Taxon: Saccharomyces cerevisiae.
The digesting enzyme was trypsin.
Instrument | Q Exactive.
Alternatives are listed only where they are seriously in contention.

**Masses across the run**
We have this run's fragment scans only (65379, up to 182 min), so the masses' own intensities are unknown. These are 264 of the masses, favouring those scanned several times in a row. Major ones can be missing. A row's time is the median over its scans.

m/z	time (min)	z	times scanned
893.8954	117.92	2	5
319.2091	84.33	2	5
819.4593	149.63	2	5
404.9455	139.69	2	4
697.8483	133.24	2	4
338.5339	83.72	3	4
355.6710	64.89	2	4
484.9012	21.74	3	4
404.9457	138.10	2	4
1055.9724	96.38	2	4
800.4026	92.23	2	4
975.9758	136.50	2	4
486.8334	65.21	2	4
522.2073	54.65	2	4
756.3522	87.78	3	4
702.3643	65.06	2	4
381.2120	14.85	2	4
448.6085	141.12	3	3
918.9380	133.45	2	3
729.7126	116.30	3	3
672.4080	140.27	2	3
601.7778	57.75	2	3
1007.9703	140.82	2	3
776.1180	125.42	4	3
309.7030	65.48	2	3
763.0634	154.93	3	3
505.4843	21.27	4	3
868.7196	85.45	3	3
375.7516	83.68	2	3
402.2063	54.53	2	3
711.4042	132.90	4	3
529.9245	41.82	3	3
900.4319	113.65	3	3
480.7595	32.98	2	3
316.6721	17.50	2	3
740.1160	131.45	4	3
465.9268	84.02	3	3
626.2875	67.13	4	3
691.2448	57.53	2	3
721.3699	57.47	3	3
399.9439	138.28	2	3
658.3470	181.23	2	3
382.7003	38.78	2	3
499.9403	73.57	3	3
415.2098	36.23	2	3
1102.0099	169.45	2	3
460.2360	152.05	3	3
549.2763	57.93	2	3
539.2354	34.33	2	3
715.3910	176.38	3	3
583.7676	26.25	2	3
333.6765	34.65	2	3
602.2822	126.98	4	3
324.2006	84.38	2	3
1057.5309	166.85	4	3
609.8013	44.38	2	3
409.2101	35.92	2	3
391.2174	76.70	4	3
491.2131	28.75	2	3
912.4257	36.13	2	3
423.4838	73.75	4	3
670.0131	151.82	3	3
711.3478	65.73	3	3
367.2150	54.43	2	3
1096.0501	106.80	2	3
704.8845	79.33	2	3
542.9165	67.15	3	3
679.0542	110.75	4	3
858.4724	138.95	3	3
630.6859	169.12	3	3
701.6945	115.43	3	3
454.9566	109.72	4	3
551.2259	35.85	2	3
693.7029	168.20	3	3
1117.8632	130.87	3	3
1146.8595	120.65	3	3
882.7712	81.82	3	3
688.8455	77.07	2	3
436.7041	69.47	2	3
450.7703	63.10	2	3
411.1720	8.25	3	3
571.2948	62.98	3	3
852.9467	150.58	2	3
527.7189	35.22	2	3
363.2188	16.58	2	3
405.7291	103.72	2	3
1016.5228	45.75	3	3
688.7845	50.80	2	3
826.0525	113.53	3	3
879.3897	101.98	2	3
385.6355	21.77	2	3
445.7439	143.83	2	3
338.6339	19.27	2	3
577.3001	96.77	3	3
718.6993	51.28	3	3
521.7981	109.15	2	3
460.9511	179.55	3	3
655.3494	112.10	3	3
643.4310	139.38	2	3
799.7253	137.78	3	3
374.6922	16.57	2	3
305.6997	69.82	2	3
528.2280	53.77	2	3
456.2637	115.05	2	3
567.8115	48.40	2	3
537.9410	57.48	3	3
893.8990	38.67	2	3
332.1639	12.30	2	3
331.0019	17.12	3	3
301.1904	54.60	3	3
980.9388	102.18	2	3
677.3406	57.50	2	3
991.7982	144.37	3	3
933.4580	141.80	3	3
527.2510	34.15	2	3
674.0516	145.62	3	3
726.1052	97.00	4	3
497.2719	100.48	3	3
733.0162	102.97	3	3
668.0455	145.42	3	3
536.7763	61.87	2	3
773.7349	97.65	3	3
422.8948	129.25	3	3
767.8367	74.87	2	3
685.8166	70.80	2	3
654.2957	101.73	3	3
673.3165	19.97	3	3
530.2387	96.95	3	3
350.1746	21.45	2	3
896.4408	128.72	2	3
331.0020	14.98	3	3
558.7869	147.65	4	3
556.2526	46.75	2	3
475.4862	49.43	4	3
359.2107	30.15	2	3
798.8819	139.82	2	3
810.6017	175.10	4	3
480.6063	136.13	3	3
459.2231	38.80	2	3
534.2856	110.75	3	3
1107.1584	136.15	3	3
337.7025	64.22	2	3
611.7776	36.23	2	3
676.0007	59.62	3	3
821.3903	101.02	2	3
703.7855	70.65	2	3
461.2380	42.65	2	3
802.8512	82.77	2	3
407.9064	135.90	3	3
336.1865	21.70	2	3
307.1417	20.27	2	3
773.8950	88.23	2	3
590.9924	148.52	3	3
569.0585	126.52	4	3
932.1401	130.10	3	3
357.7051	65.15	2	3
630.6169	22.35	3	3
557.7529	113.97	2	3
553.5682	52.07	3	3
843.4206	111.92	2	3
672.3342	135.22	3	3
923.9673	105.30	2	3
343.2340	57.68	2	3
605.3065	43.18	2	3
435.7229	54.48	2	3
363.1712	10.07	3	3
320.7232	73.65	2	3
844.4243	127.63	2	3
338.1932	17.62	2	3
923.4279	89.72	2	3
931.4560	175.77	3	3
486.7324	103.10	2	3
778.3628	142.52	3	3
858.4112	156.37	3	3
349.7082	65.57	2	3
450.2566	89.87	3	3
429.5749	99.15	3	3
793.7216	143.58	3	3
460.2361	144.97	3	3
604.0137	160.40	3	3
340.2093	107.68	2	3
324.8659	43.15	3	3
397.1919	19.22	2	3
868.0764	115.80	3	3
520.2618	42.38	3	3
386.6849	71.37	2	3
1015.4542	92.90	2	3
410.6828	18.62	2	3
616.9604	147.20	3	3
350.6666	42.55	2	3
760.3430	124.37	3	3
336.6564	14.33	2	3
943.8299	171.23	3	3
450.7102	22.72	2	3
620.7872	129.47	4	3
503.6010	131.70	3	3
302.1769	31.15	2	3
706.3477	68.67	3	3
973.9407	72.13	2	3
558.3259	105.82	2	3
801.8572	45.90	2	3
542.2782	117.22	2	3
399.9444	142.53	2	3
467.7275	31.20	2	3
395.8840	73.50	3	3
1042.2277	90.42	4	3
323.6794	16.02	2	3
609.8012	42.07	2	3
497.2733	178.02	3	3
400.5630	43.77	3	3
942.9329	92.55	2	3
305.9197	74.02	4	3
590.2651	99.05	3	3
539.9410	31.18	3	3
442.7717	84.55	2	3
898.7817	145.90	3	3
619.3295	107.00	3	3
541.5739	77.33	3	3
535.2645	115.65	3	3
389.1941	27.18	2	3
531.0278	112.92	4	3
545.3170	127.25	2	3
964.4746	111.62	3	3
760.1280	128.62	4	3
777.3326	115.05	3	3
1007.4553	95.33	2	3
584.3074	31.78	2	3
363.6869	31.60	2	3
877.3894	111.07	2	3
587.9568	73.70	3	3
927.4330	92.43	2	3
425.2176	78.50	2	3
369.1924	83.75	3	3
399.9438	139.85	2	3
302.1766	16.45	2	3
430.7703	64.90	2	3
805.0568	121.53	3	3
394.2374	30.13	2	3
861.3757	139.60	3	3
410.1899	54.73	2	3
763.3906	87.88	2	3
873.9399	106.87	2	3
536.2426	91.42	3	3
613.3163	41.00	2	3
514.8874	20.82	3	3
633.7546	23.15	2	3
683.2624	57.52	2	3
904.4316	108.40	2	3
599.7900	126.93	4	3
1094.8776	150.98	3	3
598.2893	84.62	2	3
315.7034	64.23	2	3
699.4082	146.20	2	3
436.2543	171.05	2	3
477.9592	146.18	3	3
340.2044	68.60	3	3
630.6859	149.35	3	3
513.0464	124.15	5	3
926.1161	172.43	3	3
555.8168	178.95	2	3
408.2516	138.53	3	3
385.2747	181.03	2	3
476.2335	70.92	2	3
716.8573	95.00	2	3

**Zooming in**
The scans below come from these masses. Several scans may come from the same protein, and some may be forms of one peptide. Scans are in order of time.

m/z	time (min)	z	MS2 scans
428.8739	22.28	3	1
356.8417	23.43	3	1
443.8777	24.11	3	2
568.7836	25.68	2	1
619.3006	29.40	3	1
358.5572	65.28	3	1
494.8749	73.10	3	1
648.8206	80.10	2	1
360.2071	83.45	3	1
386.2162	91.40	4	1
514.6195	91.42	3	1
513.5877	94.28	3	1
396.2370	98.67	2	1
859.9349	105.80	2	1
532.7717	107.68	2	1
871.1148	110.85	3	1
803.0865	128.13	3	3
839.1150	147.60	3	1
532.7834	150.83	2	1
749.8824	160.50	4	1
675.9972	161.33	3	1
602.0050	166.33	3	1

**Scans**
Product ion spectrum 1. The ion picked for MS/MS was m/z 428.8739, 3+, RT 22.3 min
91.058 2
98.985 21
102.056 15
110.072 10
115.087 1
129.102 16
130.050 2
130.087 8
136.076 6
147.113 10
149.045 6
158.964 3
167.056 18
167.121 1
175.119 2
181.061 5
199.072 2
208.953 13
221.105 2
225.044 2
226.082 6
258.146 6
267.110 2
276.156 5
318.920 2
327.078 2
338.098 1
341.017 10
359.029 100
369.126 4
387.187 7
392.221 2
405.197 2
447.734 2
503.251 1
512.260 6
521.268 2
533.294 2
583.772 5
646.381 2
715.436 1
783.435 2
Candidate peptides:
1) ENEEHLKEEK	99%
Peak identities:
y1: 147.113
y2: 276.156
y3: 405.197
y4: 533.294
y5: 646.381
y6: 783.435
y6(2+): 392.221
y8(2+): 521.268
y1-H2O: 129.102
y1-NH3: 130.087
y2-H2O: 258.146
y3-H2O: 387.187
y7-H2O(2+): 447.734
y8-H2O(2+): 512.260
b2-H2O: 226.082
a1: 102.056
imm(H): 110.072

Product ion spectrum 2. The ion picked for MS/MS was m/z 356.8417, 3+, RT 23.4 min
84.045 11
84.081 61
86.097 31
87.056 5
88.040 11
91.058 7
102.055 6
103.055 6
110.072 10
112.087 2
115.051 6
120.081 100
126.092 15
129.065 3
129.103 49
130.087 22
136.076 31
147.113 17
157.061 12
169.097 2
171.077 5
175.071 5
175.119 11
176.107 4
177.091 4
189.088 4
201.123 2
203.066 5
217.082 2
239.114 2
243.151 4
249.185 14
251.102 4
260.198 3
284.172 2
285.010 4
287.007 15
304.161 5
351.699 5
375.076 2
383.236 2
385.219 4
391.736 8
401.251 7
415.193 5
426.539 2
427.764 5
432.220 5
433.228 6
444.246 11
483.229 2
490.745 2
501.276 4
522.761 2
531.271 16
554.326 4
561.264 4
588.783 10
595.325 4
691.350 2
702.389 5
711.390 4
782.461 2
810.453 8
Candidate peptides:
1) NKYDYTHK	60%
2) SDYSRPNTK isolated at M+1	10%
The evidence is split between these peptides.
Peak identities for the leading candidate:
y1: 147.113
y2: 284.172
y3: 385.219
y1-H2O: 129.103
y1-NH3: 130.087
a1: 87.056
imm(K-NH3): 84.081
imm(D): 88.040
imm(H): 110.072
imm(Y): 136.076

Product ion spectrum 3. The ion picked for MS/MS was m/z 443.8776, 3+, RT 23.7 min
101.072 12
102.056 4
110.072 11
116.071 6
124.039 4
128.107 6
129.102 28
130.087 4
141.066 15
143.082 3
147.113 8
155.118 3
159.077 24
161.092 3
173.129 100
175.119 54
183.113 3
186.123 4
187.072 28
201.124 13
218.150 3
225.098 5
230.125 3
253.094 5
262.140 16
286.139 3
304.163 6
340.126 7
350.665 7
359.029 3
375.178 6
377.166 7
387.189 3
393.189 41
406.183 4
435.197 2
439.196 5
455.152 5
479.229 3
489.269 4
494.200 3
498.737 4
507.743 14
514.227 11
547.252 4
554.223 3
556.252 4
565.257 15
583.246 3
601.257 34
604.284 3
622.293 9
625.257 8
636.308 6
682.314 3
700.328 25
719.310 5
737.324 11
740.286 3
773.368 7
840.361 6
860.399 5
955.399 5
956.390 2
Candidate peptides:
1) TGLAATDLQC(mmts)YK	30%
Peak identities:
y1: 147.113
y5: 700.328
y5(2+): 350.665
b2: 159.077
y1-H2O: 129.102
y1-NH3: 130.087
b2-H2O: 141.066
imm(Q): 101.072

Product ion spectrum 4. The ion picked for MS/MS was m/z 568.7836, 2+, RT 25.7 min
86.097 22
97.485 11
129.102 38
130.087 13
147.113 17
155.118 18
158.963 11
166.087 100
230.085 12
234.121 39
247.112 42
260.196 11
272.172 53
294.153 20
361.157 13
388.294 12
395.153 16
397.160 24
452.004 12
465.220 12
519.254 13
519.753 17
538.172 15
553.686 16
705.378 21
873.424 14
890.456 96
Candidate peptides:
1) VM(ox)NASDDKIK	99%
Peak identities:
y1: 147.113
y2: 260.196
y3: 388.294
y6: 705.378
y8: 890.456
y9(2+): 519.254
b2: 247.112
b3: 361.157
y1-H2O: 129.102
y1-NH3: 130.087
y8-NH3: 873.424
imm(L/I): 86.097
y9(2+)+i: 519.753

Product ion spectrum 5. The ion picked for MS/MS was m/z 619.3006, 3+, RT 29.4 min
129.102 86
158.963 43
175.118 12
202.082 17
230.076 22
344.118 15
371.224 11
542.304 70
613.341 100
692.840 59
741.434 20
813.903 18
Candidate peptides:
1) NDGGKPTTDNDKAGPNVR	90%
Peak identities:
y1: 175.118
y5: 542.304
y6: 613.341
y7: 741.434
y7(2+): 371.224
y13(2+): 692.840
y16(2+): 813.903
b2: 230.076
b4: 344.118
a2: 202.082

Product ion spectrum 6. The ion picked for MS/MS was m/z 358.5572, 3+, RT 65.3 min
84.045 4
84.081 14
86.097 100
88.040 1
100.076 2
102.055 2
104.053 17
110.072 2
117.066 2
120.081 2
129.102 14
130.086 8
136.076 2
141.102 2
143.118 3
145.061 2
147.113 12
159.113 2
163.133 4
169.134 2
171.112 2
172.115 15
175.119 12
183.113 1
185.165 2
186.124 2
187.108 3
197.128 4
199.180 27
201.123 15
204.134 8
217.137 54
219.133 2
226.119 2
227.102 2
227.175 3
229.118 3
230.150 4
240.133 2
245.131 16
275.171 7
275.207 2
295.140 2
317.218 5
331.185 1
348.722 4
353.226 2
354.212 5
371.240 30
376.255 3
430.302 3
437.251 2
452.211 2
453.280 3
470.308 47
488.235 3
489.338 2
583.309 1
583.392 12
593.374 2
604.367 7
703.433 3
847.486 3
Candidate peptides:
1) ILGSVDITKK	99%
Peak identities:
y1: 147.113
y2: 275.207
y3: 376.255
y4: 489.338
y5: 604.367
y6: 703.433
y8: 847.486
b2: 227.175
y1-H2O: 129.102
y1-NH3: 130.086
a2: 199.180
imm(K-NH3): 84.081
imm(L/I): 86.097
imm(D): 88.040

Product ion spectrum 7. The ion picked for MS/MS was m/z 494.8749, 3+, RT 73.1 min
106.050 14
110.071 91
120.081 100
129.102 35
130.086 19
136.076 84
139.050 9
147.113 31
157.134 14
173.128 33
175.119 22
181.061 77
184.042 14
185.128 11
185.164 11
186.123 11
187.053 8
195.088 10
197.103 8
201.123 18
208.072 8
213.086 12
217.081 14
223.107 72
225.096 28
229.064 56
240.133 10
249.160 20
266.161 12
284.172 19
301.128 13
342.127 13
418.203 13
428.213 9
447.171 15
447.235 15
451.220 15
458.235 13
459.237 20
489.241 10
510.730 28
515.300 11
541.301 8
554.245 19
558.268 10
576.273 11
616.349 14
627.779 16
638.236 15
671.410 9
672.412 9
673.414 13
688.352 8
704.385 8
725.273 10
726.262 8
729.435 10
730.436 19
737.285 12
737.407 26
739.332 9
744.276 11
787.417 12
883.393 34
Candidate peptides: unassigned

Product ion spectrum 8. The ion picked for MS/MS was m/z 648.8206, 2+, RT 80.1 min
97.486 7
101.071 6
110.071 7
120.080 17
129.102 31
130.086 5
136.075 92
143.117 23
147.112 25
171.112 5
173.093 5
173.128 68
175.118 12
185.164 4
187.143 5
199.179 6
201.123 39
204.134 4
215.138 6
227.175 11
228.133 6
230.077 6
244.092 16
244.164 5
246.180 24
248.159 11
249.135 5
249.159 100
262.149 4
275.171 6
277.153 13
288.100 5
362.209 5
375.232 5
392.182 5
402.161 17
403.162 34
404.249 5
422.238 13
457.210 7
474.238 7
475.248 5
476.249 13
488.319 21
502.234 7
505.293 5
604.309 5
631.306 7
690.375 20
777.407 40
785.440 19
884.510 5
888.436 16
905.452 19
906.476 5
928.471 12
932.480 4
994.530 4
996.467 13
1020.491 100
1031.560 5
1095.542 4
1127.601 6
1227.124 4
Candidate peptides:
1) YIDQSSDLLSR	90%
Peak identities:
y1: 175.118
y2: 262.149
y3: 375.232
y4: 488.319
y6: 690.375
y7: 777.407
y8: 905.452
y9: 1020.491
b2: 277.153
b3: 392.182
y8-NH3: 888.436
b4-H2O: 502.234
a2: 249.159
internal LS-CO: 173.128
internal LL-CO: 199.179
internal LS: 201.123
internal LL: 227.175
internal DQ: 244.092
imm(Q): 101.071
imm(Y): 136.075

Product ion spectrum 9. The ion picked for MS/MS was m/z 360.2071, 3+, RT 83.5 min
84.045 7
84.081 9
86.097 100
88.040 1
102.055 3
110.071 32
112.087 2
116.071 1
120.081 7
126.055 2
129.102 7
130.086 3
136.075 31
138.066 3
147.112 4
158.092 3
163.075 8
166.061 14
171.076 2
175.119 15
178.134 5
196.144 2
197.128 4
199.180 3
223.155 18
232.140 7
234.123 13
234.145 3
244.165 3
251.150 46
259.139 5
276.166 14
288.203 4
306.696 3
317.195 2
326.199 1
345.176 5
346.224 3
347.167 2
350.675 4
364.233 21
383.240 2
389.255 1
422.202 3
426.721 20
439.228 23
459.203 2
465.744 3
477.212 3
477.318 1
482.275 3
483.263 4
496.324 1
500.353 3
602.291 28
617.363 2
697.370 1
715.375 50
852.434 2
Candidate peptides:
1) LLHLYYTR	99%
Peak identities:
y1: 175.119
y2: 276.166
y3: 439.228
y4: 602.291
y5: 715.375
y6: 852.434
y6(2+): 426.721
y7(2+): 483.263
b3: 364.233
b4: 477.318
y1-NH3: 158.092
y2-NH3: 259.139
y3-NH3: 422.202
y5-H2O: 697.370
b3-H2O: 346.224
a2: 199.180
internal LH-CO: 223.155
internal LH: 251.150
imm(L/I): 86.097
imm(H): 110.071
imm(R-NH3): 112.087
imm(Y): 136.075

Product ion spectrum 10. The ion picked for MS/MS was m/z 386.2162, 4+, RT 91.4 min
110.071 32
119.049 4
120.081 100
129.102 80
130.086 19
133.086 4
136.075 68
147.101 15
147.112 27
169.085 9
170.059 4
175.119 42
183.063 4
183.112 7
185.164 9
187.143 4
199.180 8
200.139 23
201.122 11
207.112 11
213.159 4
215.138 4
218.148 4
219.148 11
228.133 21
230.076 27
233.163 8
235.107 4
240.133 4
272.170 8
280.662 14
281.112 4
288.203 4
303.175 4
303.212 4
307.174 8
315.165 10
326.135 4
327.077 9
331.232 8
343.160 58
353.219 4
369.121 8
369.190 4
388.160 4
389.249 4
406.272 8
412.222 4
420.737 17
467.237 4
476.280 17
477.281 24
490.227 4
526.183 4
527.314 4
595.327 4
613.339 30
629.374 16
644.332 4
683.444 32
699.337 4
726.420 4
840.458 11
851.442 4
Candidate peptides:
1) NDIFVINIHSNKK	99%
Peak identities:
y1: 147.112
y3: 389.249
y4: 476.280
y5: 613.339
y5(2+): 307.174
y6: 726.420
y7: 840.458
y7(2+): 420.737
y8(2+): 477.281
b2: 230.076
b3: 343.160
b4: 490.227
y1-H2O: 129.102
y1-NH3: 130.086
y5-H2O: 595.327
y7-NH3(2+): 412.222
b3-NH3: 326.135
a3: 315.165
internal VI-CO: 185.164
internal IN-CO: 200.139
internal VI: 213.159
internal IN: 228.133
internal HSNK: 467.237
imm(H): 110.071
imm(F): 120.081

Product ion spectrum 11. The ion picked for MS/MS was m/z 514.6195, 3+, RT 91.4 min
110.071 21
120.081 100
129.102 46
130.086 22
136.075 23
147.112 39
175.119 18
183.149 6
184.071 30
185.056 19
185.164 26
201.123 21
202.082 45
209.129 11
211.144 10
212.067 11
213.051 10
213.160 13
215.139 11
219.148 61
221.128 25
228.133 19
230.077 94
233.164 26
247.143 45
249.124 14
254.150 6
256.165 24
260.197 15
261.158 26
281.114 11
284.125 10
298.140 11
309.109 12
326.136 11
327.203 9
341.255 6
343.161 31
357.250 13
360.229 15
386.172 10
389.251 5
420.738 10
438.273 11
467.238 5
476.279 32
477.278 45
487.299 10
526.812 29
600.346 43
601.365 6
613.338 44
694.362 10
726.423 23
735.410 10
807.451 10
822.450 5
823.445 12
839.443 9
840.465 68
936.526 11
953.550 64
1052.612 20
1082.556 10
Same neutral mass as scan 10, in a different charge state and at about the same time. Shared peaks include that scan's y1, y3, y4, y5, y6, y7, y7(2+) and y8(2+).
Candidate peptides:
1) NDIFVINIHSNKK	99%
Peak identities:
y1: 147.112
y3: 389.251
y4: 476.279
y5: 613.338
y6: 726.423
y7: 840.465
y7(2+): 420.738
y8: 953.550
y8(2+): 477.278
y9: 1052.612
y9(2+): 526.812
y10(2+): 600.346
b2: 230.077
b3: 343.161
y1-H2O: 129.102
y1-NH3: 130.086
y7-H2O: 822.450
y7-NH3: 823.445
y8-NH3: 936.526
b2-H2O: 212.067
b2-NH3: 213.051
b3-NH3: 326.136
a2: 202.082
internal VI-CO: 185.164
internal VI: 213.160
internal FV-CO: 219.148
internal IN: 228.133
internal IF-CO: 233.164
internal FV: 247.143
internal IF: 261.158
internal VIN: 327.203
internal IFV: 360.229
imm(H): 110.071
imm(F): 120.081

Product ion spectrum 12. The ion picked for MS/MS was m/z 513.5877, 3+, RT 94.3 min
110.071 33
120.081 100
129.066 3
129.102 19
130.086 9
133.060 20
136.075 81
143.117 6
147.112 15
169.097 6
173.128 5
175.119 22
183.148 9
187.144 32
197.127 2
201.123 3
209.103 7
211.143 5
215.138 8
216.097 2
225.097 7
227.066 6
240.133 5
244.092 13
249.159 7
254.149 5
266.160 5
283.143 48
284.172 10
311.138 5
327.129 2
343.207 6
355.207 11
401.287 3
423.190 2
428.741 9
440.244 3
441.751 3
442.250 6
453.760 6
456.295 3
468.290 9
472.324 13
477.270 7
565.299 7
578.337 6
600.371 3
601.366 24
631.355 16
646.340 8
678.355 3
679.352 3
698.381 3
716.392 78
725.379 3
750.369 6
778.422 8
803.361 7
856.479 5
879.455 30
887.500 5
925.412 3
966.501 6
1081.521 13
Candidate peptides:
1) DQTIDSTFYLAHK	99%
Peak identities:
y1: 147.112
y2: 284.172
y3: 355.207
y4: 468.290
y5: 631.355
y6: 778.422
y7(2+): 440.244
y8: 966.501
y9: 1081.521
b2: 244.092
y1-H2O: 129.102
y1-NH3: 130.086
y2-H2O: 266.160
b2-NH3: 227.066
b3-H2O: 327.129
a2: 216.097
internal TI-CO: 187.144
internal TI-H2O: 197.127
internal AH: 209.103
internal TI: 215.138
internal FY-CO: 283.143
internal FY: 311.138
imm(H): 110.071
imm(F): 120.081
imm(Y): 136.075

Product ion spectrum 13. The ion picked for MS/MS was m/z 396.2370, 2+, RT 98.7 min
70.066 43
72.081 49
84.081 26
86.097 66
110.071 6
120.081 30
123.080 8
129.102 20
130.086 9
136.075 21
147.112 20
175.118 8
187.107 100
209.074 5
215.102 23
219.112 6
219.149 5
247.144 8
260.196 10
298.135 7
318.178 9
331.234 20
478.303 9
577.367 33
Candidate peptides:
1) DVVFALK	99%
Peak identities:
y1: 147.112
y2: 260.196
y3: 331.234
y4: 478.303
y5: 577.367
b2: 215.102
y1-H2O: 129.102
y1-NH3: 130.086
a2: 187.107
internal FA: 219.112
internal VF-CO: 219.149
internal VF: 247.144
internal VFA: 318.178
imm(V): 72.081
imm(K-NH3): 84.081
imm(L/I): 86.097
imm(F): 120.081

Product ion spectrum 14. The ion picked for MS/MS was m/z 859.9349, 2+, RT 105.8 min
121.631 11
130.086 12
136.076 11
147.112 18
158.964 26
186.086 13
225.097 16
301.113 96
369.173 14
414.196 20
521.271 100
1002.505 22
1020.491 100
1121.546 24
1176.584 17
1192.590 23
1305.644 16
Candidate peptides:
1) ANDILATPSDSLPNYK	99%
Peak identities:
y1: 147.112
y4: 521.271
y9: 1020.491
y10: 1121.546
y11: 1192.590
y12: 1305.644
b2: 186.086
b3: 301.113
b4: 414.196
y1-NH3: 130.086
imm(Y): 136.076

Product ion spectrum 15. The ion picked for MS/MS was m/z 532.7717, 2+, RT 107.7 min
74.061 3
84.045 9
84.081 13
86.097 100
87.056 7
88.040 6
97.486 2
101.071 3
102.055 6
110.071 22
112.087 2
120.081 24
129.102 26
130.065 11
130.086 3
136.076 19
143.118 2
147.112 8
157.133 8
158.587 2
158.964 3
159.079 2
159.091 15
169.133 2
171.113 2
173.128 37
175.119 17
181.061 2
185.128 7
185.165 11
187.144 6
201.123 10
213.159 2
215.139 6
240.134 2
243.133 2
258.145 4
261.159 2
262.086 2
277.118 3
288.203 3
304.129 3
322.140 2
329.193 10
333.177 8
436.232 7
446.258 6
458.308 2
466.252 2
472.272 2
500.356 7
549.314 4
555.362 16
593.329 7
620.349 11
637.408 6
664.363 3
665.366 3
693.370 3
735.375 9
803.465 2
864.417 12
Candidate peptides:
1) SLEDAIFNR	99%
Peak identities:
y1: 175.119
y3: 436.232
y4: 549.314
y5: 620.349
y6: 735.375
y7: 864.417
b2: 201.123
a2: 173.128
internal AI-CO: 157.133
internal AI: 185.128
internal LE-CO: 215.139
internal LE: 243.133
internal IF: 261.159
imm(E-H2O): 84.045
imm(L/I): 86.097
imm(N): 87.056
imm(D): 88.040
imm(E): 102.055
imm(R-NH3): 112.087
imm(F): 120.081

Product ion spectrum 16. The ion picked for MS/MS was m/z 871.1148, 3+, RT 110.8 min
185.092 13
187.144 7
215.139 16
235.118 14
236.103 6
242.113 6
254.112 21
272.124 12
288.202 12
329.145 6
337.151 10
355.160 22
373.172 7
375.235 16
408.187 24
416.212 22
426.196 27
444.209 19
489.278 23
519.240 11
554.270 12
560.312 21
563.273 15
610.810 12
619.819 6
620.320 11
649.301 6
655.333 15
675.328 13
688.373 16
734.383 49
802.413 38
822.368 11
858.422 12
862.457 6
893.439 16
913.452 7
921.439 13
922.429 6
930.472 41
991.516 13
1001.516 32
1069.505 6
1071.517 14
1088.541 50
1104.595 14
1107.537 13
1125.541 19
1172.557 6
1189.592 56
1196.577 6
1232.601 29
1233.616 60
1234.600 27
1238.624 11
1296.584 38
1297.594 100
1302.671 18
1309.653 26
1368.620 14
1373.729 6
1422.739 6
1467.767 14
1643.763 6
Candidate peptides:
1) LPSGPKDDVDTLALTSAQNQANSLR	99%
Peak identities:
y2: 288.202
y3: 375.235
y4: 489.278
y5: 560.312
y6: 688.373
y7: 802.413
y8: 930.472
y9: 1001.516
y10: 1088.541
y11: 1189.592
y12: 1302.671
b11: 1125.541
b11(2+): 563.273
b12: 1238.624
b12(2+): 619.819
b13: 1309.653
b13(2+): 655.333
b14: 1422.739
y8-NH3: 913.452
y10-NH3: 1071.517
y11-NH3: 1172.557
b11-H2O: 1107.537
b11-H2O(2+): 554.270
b12-H2O(2+): 610.810
internal PS: 185.092
internal TL-CO: 187.144
internal TL: 215.139
internal PSG: 242.113

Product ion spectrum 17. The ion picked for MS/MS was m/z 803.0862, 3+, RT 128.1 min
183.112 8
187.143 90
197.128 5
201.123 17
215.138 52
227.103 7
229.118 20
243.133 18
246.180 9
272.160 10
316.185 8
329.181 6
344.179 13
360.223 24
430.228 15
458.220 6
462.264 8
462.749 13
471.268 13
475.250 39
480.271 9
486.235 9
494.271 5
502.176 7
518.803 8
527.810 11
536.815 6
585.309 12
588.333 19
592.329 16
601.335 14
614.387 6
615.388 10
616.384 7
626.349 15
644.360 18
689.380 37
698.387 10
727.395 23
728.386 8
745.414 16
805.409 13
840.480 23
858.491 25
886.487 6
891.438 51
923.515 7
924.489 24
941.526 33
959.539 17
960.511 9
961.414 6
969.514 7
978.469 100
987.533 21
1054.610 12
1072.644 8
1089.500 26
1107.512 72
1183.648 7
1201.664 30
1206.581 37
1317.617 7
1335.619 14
Candidate peptides:
1) ISPSLMSPSKTSTTTPTGNAIASR isolated at M+2	50%
Peak identities:
y6(2+): 316.185
y9: 886.487
y10: 987.533
y10(2+): 494.271
b2: 201.123
y10-H2O: 969.514
b2-H2O: 183.112

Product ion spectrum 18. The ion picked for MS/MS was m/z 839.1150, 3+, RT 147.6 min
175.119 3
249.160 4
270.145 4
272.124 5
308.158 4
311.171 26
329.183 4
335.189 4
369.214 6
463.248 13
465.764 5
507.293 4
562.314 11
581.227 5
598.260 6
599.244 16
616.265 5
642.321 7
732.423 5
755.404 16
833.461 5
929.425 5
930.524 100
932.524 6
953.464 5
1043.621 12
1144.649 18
Candidate peptides:
1) SASNQGAPFSPVNITLPTAVVQTSK isolated at M+1	90%
Peak identities:
y3: 335.189
y4: 463.248
y5: 562.314
y7: 732.423
y8: 833.461
y9: 930.524
y9(2+): 465.764
y10: 1043.621
y11: 1144.649
b7: 616.265
b7-H2O: 598.260
b7-NH3: 599.244
b10-H2O: 929.425
internal PTA: 270.145
internal PVN: 311.171
internal NIT: 329.183
internal PTAV: 369.214
internal PFSPVN: 642.321

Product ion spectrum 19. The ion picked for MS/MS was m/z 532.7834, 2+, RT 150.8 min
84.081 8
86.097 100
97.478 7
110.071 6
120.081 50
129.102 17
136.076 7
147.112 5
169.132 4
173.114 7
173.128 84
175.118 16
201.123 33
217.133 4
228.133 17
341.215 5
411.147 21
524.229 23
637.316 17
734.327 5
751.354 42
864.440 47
Candidate peptides:
1) SIINLLSC(mmts)R	99%
Peak identities:
y1: 175.118
y3: 411.147
y4: 524.229
y5: 637.316
y6: 751.354
y7: 864.440
b2: 201.123
y6-NH3: 734.327
a2: 173.128
internal IN: 228.133
internal IIN: 341.215
imm(L/I): 86.097

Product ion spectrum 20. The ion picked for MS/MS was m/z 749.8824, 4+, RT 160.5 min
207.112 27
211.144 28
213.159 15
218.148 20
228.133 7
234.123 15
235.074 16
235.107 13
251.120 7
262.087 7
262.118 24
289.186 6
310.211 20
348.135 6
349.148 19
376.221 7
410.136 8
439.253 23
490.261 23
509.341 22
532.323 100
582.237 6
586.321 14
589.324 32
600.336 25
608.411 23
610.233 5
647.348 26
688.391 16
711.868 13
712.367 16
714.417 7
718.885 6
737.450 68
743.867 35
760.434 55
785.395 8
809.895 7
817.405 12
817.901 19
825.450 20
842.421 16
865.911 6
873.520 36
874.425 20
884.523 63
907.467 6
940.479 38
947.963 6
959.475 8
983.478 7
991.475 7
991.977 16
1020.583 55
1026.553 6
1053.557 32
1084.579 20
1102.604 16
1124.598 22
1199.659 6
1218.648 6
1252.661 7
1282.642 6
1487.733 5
Candidate peptides:
1) GLKPIVEFMSFNFSM(ox)QAIDHVVNSAAK	99%
Peak identities:
y2: 218.148
y3: 289.186
y4: 376.221
y5: 490.261
y6: 589.324
y7: 688.391
y8: 825.450
y9: 940.479
y10: 1053.557
y11: 1124.598
y12: 1252.661
y14(2+): 743.867
y15(2+): 817.405
y16(2+): 874.425
y17(2+): 947.963
y18(2+): 991.475
b5: 509.341
b6: 608.411
b7: 737.450
b8: 884.523
b10: 1102.604
y14-CH4SO(2+): 711.868
y16-CH4SO(2+): 842.421
y16-NH3(2+): 865.911
y18-CH4SO(2+): 959.475
b10-H2O: 1084.579
internal SF-CO: 207.112
internal PI: 211.144
internal IV: 213.159
internal FN-CO: 234.123
internal SM(ox): 235.074
internal SF: 235.107
internal FN: 262.118
internal PIV: 310.211
internal SFN: 349.148
internal PIVE: 439.253
internal PIVEF: 586.321
y14-CH4SO(2+)+i: 712.367
y15(2+)+i: 817.901
y18(2+)+i: 991.977
Likely also present: AFNM(ox)FILDPIFR (2+), giving y4 532.323, y5 647.348, y6 760.434, y7 873.520, y8 1020.583

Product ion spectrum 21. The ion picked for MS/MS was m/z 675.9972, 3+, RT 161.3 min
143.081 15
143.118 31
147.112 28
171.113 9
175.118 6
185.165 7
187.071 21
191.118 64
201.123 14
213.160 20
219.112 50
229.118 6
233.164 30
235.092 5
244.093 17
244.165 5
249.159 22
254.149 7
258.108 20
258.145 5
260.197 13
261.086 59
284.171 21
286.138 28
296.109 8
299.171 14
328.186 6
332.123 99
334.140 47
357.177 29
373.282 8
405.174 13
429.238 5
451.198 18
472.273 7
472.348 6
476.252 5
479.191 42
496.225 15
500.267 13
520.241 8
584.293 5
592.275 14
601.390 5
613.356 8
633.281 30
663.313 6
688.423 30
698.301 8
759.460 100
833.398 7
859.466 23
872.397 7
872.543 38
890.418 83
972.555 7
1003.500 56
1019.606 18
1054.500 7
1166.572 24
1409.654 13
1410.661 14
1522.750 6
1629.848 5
Candidate peptides:
1) FADAVLDQYIGSIHSLC(mmts)K	99%
Peak identities:
y1: 147.112
y2: 296.109
y4: 496.225
y5: 633.281
y7: 833.398
y8: 890.418
y9: 1003.500
y10: 1166.572
y12: 1409.654
y13: 1522.750
b2: 219.112
b3: 334.140
b4: 405.174
y4-NH3: 479.191
y8-H2O: 872.397
a2: 191.118
internal ADA: 258.108
internal IGS: 258.145
internal DAV: 286.138
internal VLD: 328.186
internal LDQ: 357.177
internal LDQY: 520.241
y12+i: 1410.661

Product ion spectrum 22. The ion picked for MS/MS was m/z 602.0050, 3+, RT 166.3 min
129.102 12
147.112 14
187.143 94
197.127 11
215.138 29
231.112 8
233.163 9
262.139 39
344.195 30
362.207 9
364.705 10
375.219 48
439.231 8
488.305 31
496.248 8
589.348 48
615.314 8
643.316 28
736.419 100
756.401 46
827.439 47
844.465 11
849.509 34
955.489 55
Candidate peptides:
1) TLSHGFLAQIFTILDK	99%
Peak identities:
y1: 147.112
y2: 262.139
y3: 375.219
y4: 488.305
y5: 589.348
y6: 736.419
y7: 849.509
b2: 215.138
b4: 439.231
b5: 496.248
b6: 643.316
b7: 756.401
b8: 827.439
b9: 955.489
y1-H2O: 129.102
b2-H2O: 197.127
a2: 187.143
internal IFT-H2O: 344.195
internal IFT: 362.207

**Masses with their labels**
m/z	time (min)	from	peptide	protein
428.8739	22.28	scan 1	ENEEHLKEEK	USO1
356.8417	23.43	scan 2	NKYDYTHK (uncertain)	PUF4, if the peptide is right
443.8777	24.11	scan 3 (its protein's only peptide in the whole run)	TGLAATDLQC(mmts)YK (only a guess)	YJR124C, if the peptide is right (rests on one peptide)
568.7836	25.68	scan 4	VM(ox)NASDDKIK	PMI40
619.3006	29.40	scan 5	NDGGKPTTDNDKAGPNVR	PUF4
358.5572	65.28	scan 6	ILGSVDITKK	HOM3
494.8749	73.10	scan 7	unlabelled	-
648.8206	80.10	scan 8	YIDQSSDLLSR	SOK1
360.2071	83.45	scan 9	LLHLYYTR	PIS1
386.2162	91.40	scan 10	NDIFVINIHSNKK	HOM3
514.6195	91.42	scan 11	NDIFVINIHSNKK	HOM3
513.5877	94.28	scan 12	DQTIDSTFYLAHK	NSG2
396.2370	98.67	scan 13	DVVFALK	SPC98
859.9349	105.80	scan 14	ANDILATPSDSLPNYK	SPC98
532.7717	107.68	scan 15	SLEDAIFNR	SOK1
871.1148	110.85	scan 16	LPSGPKDDVDTLALTSAQNQANSLR	SUM1
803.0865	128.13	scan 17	ISPSLMSPSKTSTTTPTGNAIASR isolated at M+2 (uncertain)	SOK1, if the peptide is right
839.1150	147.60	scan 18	SASNQGAPFSPVNITLPTAVVQTSK isolated at M+1	SUM1
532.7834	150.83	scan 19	SIINLLSC(mmts)R	SOK1
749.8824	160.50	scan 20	GLKPIVEFMSFNFSM(ox)QAIDHVVNSAAK	PDB1
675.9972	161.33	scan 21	FADAVLDQYIGSIHSLC(mmts)K	PUF4
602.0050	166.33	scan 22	TLSHGFLAQIFTILDK	HOM3

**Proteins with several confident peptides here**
- Scans 5 and 21: 2 peptides of Pumilio homology domain family member 4 (PUF4, P25339). These scans cover residues 396-413 and 556-573 of its 888 residues. Scan 2 may belong here too.
- Scans 6, 10, 11 and 22: 3 peptides of Aspartokinase (HOM3, P10869). These scans cover residues 360-388 and 427-436 of its 527 residues.
- Scans 8, 15 and 19: 3 peptides of Protein SOK1 (SOK1, P40317). These scans cover residues 96-106, 622-630 and 783-791 of its 901 residues. Scan 17 may belong here too.
- Scans 13 and 14: 2 peptides of Spindle pole body component SPC98 (SPC98, P53540). These scans cover residues 472-478 and 496-511 of its 846 residues.
- Scans 16 and 18: 2 peptides of Suppressor of mar1-1 protein (SUM1, P46676). These scans cover residues 18-42 and 233-257 of its 1062 residues.